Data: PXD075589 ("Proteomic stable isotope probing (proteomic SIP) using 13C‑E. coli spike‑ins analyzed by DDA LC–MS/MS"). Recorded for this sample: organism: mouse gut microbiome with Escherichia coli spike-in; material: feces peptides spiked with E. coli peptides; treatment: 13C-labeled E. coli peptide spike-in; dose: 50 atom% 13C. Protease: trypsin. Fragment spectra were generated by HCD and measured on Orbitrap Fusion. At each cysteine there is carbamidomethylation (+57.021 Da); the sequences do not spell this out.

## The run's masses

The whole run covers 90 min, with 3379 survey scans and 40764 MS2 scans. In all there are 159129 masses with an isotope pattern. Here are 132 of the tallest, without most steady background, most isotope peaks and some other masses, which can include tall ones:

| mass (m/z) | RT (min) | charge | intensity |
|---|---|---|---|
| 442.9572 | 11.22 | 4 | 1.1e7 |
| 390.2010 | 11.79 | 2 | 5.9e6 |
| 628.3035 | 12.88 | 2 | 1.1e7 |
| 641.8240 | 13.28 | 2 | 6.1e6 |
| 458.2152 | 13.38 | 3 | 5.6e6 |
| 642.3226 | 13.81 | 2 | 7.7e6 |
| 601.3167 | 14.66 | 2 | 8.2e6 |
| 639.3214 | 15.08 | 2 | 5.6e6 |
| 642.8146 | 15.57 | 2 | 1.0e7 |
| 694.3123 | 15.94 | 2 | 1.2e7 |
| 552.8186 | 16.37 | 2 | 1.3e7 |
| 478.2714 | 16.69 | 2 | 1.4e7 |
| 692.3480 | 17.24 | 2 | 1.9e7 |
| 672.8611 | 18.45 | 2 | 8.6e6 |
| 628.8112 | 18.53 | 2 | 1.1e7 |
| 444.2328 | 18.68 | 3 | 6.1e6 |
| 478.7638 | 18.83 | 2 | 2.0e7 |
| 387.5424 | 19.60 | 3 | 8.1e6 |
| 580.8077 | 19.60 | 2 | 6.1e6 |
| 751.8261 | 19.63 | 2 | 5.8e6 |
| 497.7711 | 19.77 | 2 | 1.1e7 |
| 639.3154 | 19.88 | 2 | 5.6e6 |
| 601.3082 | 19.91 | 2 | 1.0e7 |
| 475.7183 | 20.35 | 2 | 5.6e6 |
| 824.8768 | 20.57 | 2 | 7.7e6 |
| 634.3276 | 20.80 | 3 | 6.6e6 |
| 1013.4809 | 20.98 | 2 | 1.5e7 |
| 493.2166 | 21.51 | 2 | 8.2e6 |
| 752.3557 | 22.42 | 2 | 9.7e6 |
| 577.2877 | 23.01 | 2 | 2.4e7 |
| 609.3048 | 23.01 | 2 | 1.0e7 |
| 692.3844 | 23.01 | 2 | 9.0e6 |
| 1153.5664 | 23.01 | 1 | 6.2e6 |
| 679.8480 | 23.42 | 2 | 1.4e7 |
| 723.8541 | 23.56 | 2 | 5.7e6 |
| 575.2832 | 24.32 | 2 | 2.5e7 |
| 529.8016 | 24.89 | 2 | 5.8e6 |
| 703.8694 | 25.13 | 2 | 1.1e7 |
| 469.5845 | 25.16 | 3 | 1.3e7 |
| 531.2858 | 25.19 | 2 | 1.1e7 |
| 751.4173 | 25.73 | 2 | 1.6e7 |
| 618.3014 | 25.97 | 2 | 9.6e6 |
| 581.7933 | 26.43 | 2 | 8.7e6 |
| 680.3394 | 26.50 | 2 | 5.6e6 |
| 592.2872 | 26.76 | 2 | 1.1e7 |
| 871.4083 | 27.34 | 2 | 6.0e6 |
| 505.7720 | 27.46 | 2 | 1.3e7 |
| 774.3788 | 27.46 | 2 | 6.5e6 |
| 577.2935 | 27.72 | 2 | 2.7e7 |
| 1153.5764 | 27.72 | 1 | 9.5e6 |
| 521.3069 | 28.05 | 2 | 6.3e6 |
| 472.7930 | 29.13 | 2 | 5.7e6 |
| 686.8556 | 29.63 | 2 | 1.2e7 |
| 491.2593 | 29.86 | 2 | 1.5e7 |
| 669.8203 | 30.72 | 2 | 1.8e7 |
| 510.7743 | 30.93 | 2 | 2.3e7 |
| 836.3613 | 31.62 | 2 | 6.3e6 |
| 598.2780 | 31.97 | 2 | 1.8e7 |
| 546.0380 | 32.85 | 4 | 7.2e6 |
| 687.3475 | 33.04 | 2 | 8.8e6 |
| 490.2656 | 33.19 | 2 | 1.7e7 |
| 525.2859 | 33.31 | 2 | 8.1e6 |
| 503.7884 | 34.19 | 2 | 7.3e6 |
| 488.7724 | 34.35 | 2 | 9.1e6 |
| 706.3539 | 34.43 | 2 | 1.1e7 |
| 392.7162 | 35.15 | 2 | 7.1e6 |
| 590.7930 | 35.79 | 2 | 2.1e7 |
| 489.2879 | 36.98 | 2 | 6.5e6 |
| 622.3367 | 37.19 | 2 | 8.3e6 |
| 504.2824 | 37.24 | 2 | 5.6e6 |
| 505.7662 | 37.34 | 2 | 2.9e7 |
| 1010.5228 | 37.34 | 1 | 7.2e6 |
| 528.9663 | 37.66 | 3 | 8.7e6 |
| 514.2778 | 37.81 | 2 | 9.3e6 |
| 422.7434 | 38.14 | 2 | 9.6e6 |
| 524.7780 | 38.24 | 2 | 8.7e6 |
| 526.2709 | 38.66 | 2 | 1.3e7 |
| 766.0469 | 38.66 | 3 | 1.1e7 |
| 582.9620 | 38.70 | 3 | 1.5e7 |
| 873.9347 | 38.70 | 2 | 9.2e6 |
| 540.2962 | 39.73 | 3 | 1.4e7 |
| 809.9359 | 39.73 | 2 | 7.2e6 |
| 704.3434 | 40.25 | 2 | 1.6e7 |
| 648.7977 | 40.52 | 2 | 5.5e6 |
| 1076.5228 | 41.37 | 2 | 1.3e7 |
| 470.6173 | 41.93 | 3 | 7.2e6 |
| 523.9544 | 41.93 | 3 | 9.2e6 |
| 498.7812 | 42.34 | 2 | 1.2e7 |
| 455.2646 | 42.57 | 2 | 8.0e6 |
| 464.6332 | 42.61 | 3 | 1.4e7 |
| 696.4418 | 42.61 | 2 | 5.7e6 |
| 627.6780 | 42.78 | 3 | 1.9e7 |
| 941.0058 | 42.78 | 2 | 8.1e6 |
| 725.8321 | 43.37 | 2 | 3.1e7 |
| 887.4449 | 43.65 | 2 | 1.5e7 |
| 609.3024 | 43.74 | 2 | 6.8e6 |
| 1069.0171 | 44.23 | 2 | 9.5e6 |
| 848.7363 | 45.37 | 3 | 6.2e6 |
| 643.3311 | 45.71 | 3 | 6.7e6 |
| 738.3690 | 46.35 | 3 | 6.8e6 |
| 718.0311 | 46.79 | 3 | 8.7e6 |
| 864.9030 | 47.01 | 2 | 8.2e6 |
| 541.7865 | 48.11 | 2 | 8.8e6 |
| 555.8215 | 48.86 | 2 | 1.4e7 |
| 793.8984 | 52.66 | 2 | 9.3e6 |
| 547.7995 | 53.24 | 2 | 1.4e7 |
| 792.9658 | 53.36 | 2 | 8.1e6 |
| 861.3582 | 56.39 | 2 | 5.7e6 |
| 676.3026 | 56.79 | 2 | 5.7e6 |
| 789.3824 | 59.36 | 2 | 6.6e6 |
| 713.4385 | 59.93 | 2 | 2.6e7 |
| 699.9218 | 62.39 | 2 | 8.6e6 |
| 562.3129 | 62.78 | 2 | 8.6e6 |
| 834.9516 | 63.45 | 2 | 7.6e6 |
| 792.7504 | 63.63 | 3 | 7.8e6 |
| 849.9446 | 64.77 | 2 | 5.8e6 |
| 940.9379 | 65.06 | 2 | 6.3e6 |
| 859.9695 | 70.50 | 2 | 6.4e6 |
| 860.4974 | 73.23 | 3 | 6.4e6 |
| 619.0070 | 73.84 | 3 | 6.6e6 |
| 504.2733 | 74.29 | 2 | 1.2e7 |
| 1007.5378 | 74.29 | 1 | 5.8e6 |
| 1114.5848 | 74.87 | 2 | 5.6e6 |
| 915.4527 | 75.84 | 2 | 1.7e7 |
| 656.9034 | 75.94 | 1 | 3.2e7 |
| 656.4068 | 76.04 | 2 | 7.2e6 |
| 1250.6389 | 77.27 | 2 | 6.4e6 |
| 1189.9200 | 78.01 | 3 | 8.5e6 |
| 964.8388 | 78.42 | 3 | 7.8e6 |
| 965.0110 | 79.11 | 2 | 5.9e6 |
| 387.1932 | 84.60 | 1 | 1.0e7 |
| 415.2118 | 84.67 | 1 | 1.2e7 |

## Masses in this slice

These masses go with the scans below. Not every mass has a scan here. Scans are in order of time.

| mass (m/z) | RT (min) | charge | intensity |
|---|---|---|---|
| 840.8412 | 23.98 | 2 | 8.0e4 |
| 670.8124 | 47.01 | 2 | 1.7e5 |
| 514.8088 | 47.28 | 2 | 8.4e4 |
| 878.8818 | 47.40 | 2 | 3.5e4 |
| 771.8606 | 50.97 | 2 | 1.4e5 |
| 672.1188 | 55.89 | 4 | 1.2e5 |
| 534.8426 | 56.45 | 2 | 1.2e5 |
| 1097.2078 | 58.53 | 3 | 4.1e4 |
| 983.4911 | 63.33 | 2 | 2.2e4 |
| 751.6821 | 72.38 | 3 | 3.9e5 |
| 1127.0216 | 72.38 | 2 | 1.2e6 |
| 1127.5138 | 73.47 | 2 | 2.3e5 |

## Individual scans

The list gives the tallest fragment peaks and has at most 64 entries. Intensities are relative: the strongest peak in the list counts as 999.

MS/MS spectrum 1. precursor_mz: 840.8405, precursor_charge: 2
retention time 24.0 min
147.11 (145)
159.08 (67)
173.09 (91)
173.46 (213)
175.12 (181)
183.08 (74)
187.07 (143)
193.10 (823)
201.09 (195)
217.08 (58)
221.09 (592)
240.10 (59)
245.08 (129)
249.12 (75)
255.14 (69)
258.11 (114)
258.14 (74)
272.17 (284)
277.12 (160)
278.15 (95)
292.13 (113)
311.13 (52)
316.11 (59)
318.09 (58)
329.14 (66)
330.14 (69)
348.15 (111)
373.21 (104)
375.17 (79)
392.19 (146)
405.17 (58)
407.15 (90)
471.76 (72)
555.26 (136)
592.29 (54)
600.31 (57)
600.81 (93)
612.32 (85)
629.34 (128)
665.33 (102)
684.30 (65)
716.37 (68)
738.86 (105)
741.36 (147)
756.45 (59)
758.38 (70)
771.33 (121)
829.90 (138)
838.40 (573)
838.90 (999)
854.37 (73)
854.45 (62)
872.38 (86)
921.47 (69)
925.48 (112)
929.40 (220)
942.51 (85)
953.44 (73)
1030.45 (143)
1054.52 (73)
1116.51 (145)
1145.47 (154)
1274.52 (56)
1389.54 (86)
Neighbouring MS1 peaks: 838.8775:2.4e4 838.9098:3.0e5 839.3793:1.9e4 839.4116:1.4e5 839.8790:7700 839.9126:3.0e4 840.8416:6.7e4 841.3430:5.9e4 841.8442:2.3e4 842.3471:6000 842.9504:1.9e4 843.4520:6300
Sequence: GYADEDTGTSEYNMK, probability 0.99
Identified fragments: y1 = 147.11 | a2 = 193.10 | b2 = 221.09 | y2 = 278.15 | b3 = 292.13 | internal-ADE = 316.11 | y3-NH3 = 375.17 | y3 = 392.19 | b4 = 407.15 | y4 = 555.26 | y5 = 684.30 | y6 = 771.33 | y7-H2O = 854.37 | y7 = 872.38 | y8 = 929.40 | y9 = 1030.45 | y10 = 1145.47 | y11 = 1274.52 | y12 = 1389.54

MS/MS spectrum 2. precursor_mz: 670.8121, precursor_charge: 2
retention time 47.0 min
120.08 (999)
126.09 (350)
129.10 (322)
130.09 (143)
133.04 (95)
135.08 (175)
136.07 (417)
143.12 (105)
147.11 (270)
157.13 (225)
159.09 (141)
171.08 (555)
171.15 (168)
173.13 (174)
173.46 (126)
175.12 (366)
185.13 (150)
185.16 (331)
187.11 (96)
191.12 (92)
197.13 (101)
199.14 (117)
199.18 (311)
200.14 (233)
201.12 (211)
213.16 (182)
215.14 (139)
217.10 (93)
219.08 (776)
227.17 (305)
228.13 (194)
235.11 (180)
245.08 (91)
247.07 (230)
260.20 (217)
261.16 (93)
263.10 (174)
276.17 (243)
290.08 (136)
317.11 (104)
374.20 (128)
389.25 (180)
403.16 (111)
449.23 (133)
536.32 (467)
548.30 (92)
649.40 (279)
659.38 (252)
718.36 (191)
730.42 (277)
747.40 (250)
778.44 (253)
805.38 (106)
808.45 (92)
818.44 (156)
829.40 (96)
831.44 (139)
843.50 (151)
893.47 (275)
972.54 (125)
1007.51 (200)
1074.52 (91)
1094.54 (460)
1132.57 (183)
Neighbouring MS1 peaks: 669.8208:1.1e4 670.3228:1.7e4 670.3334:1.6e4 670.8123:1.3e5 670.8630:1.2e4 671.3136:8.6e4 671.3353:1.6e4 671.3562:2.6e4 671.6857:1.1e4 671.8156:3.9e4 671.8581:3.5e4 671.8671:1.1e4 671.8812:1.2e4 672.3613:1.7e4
Sequence: DMSNDEIFITR, probability 0.99
Identified fragments: Imm-F = 120.08 | y1 = 175.12 | a2 = 219.08 | b2 = 247.07 | y2 = 276.17 | internal-SND = 317.11 | y3 = 389.25 | y4 = 536.32 | y5 = 649.40 | y6 = 778.44 | y7 = 893.47 | y8 = 1007.51 | y9 = 1094.54

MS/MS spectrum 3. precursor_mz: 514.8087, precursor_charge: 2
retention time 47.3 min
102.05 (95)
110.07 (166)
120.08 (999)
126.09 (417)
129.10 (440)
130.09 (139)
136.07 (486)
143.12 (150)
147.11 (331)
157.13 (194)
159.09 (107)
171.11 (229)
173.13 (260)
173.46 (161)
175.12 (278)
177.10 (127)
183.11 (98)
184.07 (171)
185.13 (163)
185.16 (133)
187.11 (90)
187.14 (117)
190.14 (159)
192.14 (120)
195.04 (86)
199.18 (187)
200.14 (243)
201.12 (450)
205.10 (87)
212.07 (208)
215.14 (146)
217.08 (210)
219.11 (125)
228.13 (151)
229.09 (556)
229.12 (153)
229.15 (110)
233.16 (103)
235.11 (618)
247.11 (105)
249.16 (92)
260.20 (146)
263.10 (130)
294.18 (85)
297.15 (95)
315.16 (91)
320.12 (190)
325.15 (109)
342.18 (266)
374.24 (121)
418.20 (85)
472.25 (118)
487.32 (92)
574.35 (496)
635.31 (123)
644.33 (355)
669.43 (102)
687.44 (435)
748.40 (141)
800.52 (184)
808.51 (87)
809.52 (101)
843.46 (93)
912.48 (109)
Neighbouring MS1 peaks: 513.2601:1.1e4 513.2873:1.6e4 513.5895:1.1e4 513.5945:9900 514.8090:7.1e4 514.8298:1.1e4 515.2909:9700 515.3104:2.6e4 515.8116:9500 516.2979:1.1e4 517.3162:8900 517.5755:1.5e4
Sequence: NNLLSLNLK, probability 0.99
Identified fragments: y1-H2O = 129.10 | y1-NH3 = 130.09 | y1 = 147.11 | b2-NH3 = 212.07 | b2 = 229.09 | y2 = 260.20 | internal-SLN-H2O = 297.15 | internal-SLN = 315.16 | b3-NH3 = 325.15 | b3 = 342.18 | y3 = 374.24 | y4 = 487.32 | y5 = 574.35 | y6-H2O = 669.43 | y6 = 687.44 | y7 = 800.52

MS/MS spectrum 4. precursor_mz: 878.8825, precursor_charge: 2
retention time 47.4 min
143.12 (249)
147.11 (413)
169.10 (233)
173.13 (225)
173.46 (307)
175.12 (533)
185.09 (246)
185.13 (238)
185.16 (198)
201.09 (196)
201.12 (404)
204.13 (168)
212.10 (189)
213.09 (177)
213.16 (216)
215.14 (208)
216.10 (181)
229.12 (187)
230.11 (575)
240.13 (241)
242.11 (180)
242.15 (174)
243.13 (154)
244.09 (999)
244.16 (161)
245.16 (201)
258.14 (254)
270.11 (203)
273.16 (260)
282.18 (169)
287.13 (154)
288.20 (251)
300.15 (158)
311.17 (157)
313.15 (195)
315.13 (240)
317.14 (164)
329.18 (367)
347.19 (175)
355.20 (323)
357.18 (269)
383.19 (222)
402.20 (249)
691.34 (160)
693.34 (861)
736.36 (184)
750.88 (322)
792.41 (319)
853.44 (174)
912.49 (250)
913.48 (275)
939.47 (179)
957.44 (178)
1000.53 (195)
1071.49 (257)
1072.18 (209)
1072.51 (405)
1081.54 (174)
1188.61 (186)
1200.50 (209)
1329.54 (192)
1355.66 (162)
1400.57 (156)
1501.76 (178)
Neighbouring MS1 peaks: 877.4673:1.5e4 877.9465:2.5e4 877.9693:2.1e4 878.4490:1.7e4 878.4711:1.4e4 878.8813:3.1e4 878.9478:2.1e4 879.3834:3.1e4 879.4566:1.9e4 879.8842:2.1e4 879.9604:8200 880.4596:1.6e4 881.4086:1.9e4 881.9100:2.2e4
Sequence: AGDIAECYADCALAEK, probability 0.90
Identified fragments: y1 = 147.11 | a3 = 216.10 | b3 = 244.09 | y2-H2O = 258.14 | internal-DIA = 300.15 | y3-H2O = 329.18 | y3 = 347.19 | b4 = 357.18 | y6 = 691.34 | y10 = 1200.50 | y11 = 1329.54 | y12 = 1400.57

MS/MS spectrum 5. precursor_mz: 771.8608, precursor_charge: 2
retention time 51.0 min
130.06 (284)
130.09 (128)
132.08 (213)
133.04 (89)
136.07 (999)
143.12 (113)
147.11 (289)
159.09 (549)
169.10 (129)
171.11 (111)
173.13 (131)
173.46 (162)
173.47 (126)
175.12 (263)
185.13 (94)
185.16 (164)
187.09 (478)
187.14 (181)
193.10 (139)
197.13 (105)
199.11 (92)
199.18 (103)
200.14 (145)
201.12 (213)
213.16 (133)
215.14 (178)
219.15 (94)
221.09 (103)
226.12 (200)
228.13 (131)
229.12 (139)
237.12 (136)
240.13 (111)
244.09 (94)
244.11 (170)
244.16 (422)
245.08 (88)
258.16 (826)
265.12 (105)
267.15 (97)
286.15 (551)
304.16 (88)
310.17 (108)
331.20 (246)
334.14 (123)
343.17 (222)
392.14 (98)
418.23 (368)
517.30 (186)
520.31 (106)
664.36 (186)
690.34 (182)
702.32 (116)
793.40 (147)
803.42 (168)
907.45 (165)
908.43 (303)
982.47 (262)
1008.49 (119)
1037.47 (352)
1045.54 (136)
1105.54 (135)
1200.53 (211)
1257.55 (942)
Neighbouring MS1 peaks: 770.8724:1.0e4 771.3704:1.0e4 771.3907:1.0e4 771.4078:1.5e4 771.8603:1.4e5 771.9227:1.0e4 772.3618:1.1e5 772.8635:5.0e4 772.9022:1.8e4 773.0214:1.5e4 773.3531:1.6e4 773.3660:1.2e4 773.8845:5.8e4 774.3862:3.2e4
Sequence: VWGYEDEFVSSPK, probability 0.99
Identified fragments: y1-NH3 = 130.09 | Imm-Y = 136.07 | y1 = 147.11 | Imm-W = 159.09 | internal-GY-CO = 193.10 | internal-GY = 221.09 | internal-WG = 244.11 | y2 = 244.16 | internal-ED = 245.08 | a2 = 258.16 | b2 = 286.15 | y3 = 331.20 | b3 = 343.17 | internal-DEF = 392.14 | y4 = 418.23 | y5 = 517.30 | y6 = 664.36 | y7 = 793.40 | y8 = 908.43 | y9 = 1037.47 | y10 = 1200.53 | y11 = 1257.55

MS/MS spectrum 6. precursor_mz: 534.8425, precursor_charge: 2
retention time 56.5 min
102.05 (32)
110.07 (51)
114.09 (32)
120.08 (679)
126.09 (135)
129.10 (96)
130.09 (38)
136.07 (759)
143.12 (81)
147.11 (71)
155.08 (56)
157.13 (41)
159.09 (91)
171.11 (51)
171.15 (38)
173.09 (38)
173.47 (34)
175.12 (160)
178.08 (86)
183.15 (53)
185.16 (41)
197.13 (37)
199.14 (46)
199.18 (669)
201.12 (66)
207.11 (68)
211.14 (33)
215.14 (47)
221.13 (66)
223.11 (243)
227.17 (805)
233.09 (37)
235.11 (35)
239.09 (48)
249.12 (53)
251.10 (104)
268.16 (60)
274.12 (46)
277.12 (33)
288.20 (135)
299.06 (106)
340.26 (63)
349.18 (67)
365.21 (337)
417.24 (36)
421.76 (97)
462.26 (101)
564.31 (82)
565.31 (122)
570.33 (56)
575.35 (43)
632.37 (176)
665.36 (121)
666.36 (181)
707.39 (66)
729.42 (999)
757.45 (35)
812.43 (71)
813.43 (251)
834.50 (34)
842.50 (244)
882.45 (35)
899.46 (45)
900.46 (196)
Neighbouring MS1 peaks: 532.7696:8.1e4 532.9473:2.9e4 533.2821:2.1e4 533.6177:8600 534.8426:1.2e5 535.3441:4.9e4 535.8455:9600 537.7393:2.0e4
Sequence: LILPGLISSR, probability 0.95
Identified fragments: internal-GL-CO = 143.12 | internal-PG = 155.08 | internal-GL = 171.11 | y1 = 175.12 | internal-LP-CO = 183.15 | a2 = 199.18 | internal-IS = 201.12 | internal-LP = 211.14 | b2 = 227.17 | internal-LPG = 268.16 | b3 = 340.26 | y3 = 349.18 | y7++ = 365.21 | y8++ = 421.76 | y4 = 462.26 | y5 = 575.35 | y6 = 632.37 | y7 = 729.42 | y8 = 842.50

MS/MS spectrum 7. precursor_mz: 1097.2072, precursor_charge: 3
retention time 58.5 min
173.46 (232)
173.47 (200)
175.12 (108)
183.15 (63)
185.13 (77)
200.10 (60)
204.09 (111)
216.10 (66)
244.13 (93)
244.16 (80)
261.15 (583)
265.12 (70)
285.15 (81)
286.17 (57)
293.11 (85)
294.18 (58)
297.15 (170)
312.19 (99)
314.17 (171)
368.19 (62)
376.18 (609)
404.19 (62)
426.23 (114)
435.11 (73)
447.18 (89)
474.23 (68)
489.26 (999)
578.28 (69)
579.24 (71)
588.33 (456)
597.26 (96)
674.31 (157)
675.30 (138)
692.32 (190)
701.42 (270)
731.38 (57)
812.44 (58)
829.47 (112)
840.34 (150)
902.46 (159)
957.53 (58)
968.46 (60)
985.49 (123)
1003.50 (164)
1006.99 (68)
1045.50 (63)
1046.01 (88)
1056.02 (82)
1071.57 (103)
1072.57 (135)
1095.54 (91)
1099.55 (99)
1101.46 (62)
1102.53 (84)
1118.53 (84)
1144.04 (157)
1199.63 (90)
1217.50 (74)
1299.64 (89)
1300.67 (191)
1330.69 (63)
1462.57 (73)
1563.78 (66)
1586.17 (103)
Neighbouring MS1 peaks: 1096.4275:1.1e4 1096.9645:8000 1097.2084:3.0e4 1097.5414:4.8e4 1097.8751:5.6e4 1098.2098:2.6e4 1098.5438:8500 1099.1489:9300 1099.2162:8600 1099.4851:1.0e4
Sequence: LAEYTNPITPAQANDQDFTQNQQLVLDNK, probability 0.99
Identified fragments: b2 = 185.13 | internal-AQ = 200.10 | internal-TN = 216.10 | y2-NH3 = 244.13 | y2 = 261.15 | internal-YT = 265.12 | a3 = 286.17 | internal-EY = 293.11 | internal-PIT-H2O = 294.18 | internal-PAQ = 297.15 | internal-PIT = 312.19 | b3 = 314.17 | internal-PAQA = 368.19 | y3 = 376.18 | internal-TNPI = 426.23 | y4 = 489.26 | b5 = 578.28 | y5 = 588.33 | internal-PAQAND = 597.26 | b6-H2O = 674.31 | b6-NH3 = 675.30 | b6 = 692.32 | y6 = 701.42 | y7-NH3 = 812.44 | y7 = 829.47 | b8 = 902.46 | y8 = 957.53 | b9-H2O = 985.49 | b9 = 1003.50 | y9 = 1071.57 | y9 isotope = 1072.57 | y20++ = 1144.04 | y10 = 1199.63 | b12 = 1299.64 | y11 = 1300.67

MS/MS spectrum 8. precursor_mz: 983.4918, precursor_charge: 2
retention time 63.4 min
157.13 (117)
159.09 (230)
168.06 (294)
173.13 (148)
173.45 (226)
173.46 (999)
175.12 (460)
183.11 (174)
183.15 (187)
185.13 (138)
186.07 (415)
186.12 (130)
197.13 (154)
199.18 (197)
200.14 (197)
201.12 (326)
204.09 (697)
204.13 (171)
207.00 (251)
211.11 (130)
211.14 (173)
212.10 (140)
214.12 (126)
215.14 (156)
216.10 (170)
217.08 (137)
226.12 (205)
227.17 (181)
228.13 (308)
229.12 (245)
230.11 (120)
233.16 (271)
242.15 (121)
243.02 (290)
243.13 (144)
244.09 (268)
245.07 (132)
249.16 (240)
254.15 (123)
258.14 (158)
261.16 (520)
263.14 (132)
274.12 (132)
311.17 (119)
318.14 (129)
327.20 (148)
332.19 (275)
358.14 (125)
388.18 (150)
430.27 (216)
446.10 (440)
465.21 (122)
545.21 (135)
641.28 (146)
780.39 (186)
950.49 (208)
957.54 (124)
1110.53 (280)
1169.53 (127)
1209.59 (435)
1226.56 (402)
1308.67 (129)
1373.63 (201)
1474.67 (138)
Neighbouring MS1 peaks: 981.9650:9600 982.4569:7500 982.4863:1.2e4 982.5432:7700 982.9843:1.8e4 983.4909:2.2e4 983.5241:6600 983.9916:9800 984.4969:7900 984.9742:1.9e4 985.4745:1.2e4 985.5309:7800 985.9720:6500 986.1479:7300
Sequence: NESDVLVVCGIGGSYLGAR, probability 0.90
Identified fragments: y1 = 175.12 | a2 = 216.10 | internal-GIG = 228.13 | internal-LGA = 242.15 | b2 = 244.09 | b5 = 545.21 | b6-NH3 = 641.28 | y8 = 780.39 | y10 = 950.49 | y11 = 1110.53 | b11-NH3 = 1169.53 | y12 = 1209.59 | b12-NH3 = 1226.56 | y13 = 1308.67

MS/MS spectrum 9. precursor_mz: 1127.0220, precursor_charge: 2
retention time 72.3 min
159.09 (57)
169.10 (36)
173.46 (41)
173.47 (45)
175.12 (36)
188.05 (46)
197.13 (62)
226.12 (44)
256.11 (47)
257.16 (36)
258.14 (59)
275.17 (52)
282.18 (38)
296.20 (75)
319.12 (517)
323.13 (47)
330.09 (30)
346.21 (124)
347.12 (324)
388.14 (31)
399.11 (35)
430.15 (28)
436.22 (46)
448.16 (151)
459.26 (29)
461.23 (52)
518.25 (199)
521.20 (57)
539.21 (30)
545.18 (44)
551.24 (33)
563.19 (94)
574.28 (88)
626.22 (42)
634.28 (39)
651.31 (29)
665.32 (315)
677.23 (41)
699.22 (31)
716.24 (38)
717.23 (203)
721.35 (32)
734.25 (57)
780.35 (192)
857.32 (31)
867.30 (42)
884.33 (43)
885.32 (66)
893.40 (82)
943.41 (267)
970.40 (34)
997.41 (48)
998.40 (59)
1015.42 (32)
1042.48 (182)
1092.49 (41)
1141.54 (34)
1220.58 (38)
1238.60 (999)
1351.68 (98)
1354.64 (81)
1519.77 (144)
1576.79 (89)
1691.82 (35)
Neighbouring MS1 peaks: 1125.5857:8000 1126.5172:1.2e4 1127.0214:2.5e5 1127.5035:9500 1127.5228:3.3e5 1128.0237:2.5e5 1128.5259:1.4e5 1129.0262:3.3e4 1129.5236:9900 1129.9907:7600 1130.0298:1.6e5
Sequence: CWTDNGPALPVVYDFGDAQK, probability 0.70; CWTDNGPAIPVVYDFGDAQK, probability 0.25
Identified fragments (first sequence): Imm-W = 159.09 | internal-PA = 169.10 | internal-PV = 197.13 | internal-GPA = 226.12 | y2-H2O = 257.16 | y2-NH3 = 258.14 | y2 = 275.17 | internal-PAL = 282.18 | internal-PVV = 296.20 | a2 = 319.12 | y3 = 346.21 | b2 = 347.12 | internal-TDNG = 388.14 | b3-H2O = 430.15 | b3 = 448.16 | internal-PVVY = 459.26 | y4 = 461.23 | y5 = 518.25 | b4-H2O = 545.18 | b4 = 563.19 | internal-PVVYD = 574.28 | y6 = 665.32 | b5 = 677.23 | b6-H2O = 716.24 | b6-NH3 = 717.23 | internal-PVVYDF = 721.35 | b6 = 734.25 | y7 = 780.35 | b8-H2O = 884.33 | b8-NH3 = 885.32 | y8 = 943.41 | b9-H2O = 997.41 | b9-NH3 = 998.40 | b9 = 1015.42 | y9 = 1042.48 | y10 = 1141.54 | y11-H2O = 1220.58 | y11 = 1238.60 | y12 = 1351.68 | y14 = 1519.77 | y15 = 1576.79

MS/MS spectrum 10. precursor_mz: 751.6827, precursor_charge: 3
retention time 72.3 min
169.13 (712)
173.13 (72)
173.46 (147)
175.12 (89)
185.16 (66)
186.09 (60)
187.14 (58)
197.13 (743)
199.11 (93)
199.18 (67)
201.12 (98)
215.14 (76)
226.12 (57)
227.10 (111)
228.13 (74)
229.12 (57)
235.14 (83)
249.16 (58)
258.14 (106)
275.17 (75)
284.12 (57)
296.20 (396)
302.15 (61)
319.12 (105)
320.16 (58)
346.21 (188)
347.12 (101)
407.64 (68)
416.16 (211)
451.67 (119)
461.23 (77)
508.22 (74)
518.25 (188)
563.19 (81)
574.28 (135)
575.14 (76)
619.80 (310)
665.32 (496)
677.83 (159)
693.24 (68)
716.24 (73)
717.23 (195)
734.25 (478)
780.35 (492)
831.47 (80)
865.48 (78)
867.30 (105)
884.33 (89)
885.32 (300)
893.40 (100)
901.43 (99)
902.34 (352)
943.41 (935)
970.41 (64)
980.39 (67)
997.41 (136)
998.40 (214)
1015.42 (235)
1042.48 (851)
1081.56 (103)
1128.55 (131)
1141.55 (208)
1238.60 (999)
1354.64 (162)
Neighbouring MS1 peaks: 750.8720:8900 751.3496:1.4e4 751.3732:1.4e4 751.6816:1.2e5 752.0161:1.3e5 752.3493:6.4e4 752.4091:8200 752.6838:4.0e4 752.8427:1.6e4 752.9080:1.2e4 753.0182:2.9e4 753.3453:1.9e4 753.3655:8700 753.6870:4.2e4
Sequence: CWTDNGPALPVVYDFGDAQK, probability 0.70; CWTDNGPAIPVVYDFGDAQK, probability 0.25
Identified fragments (first sequence): internal-PV-CO = 169.13 | internal-PV = 197.13 | internal-GPA = 226.12 | y2-NH3 = 258.14 | y2 = 275.17 | internal-PVV = 296.20 | a2 = 319.12 | y3 = 346.21 | b2 = 347.12 | y4 = 461.23 | y5 = 518.25 | b4 = 563.19 | internal-PVVYD = 574.28 | y11++ = 619.80 | y6 = 665.32 | b6-H2O = 716.24 | b6-NH3 = 717.23 | b6 = 734.25 | y7 = 780.35 | b8-H2O = 884.33 | b8-NH3 = 885.32 | b8 = 902.34 | y8 = 943.41 | b9-H2O = 997.41 | b9-NH3 = 998.40 | b9 = 1015.42 | y9 = 1042.48 | y10 = 1141.55 | y11 = 1238.60

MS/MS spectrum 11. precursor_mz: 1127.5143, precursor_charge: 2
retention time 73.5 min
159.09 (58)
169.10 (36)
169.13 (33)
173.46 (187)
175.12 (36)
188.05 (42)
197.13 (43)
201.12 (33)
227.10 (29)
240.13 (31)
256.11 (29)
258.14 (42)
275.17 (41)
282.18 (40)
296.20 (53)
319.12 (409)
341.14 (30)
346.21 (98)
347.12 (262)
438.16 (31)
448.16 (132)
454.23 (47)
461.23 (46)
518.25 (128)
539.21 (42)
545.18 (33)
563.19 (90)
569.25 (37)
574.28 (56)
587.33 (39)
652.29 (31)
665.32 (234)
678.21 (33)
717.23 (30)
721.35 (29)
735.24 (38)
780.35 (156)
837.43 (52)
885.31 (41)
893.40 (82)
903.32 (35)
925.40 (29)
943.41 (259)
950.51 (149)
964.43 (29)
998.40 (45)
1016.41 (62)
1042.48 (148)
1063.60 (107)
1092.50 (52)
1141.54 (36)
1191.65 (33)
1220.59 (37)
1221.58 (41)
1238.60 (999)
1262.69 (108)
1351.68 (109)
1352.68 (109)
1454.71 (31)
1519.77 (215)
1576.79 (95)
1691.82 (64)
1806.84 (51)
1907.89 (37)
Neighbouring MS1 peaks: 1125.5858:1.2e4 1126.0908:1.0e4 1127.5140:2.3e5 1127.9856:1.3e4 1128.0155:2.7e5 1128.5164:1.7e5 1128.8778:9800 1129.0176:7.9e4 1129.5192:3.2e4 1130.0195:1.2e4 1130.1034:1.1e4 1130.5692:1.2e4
Sequence: CWTDN(deam)GPALPVVYDFGDAQK, probability 0.50; CWTDN(deam)GPAIPVVYDFGDAQK, probability 0.50
Identified fragments (first sequence): Imm-W = 159.09 | internal-PA = 169.10 | internal-PV-CO = 169.13 | internal-PV = 197.13 | y2-NH3 = 258.14 | y2 = 275.17 | internal-PAL = 282.18 | internal-PVV = 296.20 | a2 = 319.12 | internal-N(deam)GPA = 341.14 | y3 = 346.21 | b2 = 347.12 | b3 = 448.16 | y4 = 461.23 | y5 = 518.25 | b4-H2O = 545.18 | b4 = 563.19 | internal-PVVYD = 574.28 | y6 = 665.32 | b5 = 678.21 | b6-H2O = 717.23 | internal-PVVYDF = 721.35 | b6 = 735.24 | y7 = 780.35 | b8-H2O = 885.31 | b8 = 903.32 | y8-H2O = 925.40 | y8 = 943.41 | b9-H2O = 998.40 | b9 = 1016.41 | y9 = 1042.48 | y10 = 1141.54 | y11-H2O = 1220.59 | y11-NH3 = 1221.58 | y11 = 1238.60 | y12 = 1351.68 | y12 isotope = 1352.68 | y14 = 1519.77 | y15 = 1576.79 | y16 = 1691.82 | y17 = 1806.84 | y18 = 1907.89

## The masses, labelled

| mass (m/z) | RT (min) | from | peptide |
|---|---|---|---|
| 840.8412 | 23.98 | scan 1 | GYADEDTGTSEYNMK |
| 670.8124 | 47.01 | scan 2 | DMSNDEIFITR |
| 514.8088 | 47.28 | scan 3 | NNLLSLNLK |
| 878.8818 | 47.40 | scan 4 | AGDIAECYADCALAEK |
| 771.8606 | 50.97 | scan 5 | VWGYEDEFVSSPK |
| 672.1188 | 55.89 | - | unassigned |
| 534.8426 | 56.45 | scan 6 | LILPGLISSR |
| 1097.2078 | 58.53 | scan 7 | LAEYTNPITPAQANDQDFTQNQQLVLDNK |
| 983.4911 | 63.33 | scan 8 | NESDVLVVCGIGGSYLGAR |
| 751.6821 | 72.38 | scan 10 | CWTDNGPALPVVYDFGDAQK (I or L uncertain) |
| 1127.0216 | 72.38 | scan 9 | CWTDNGPALPVVYDFGDAQK (I or L uncertain) |
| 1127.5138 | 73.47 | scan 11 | CWTDN(deam)GPALPVVYDFGDAQK (I or L uncertain) |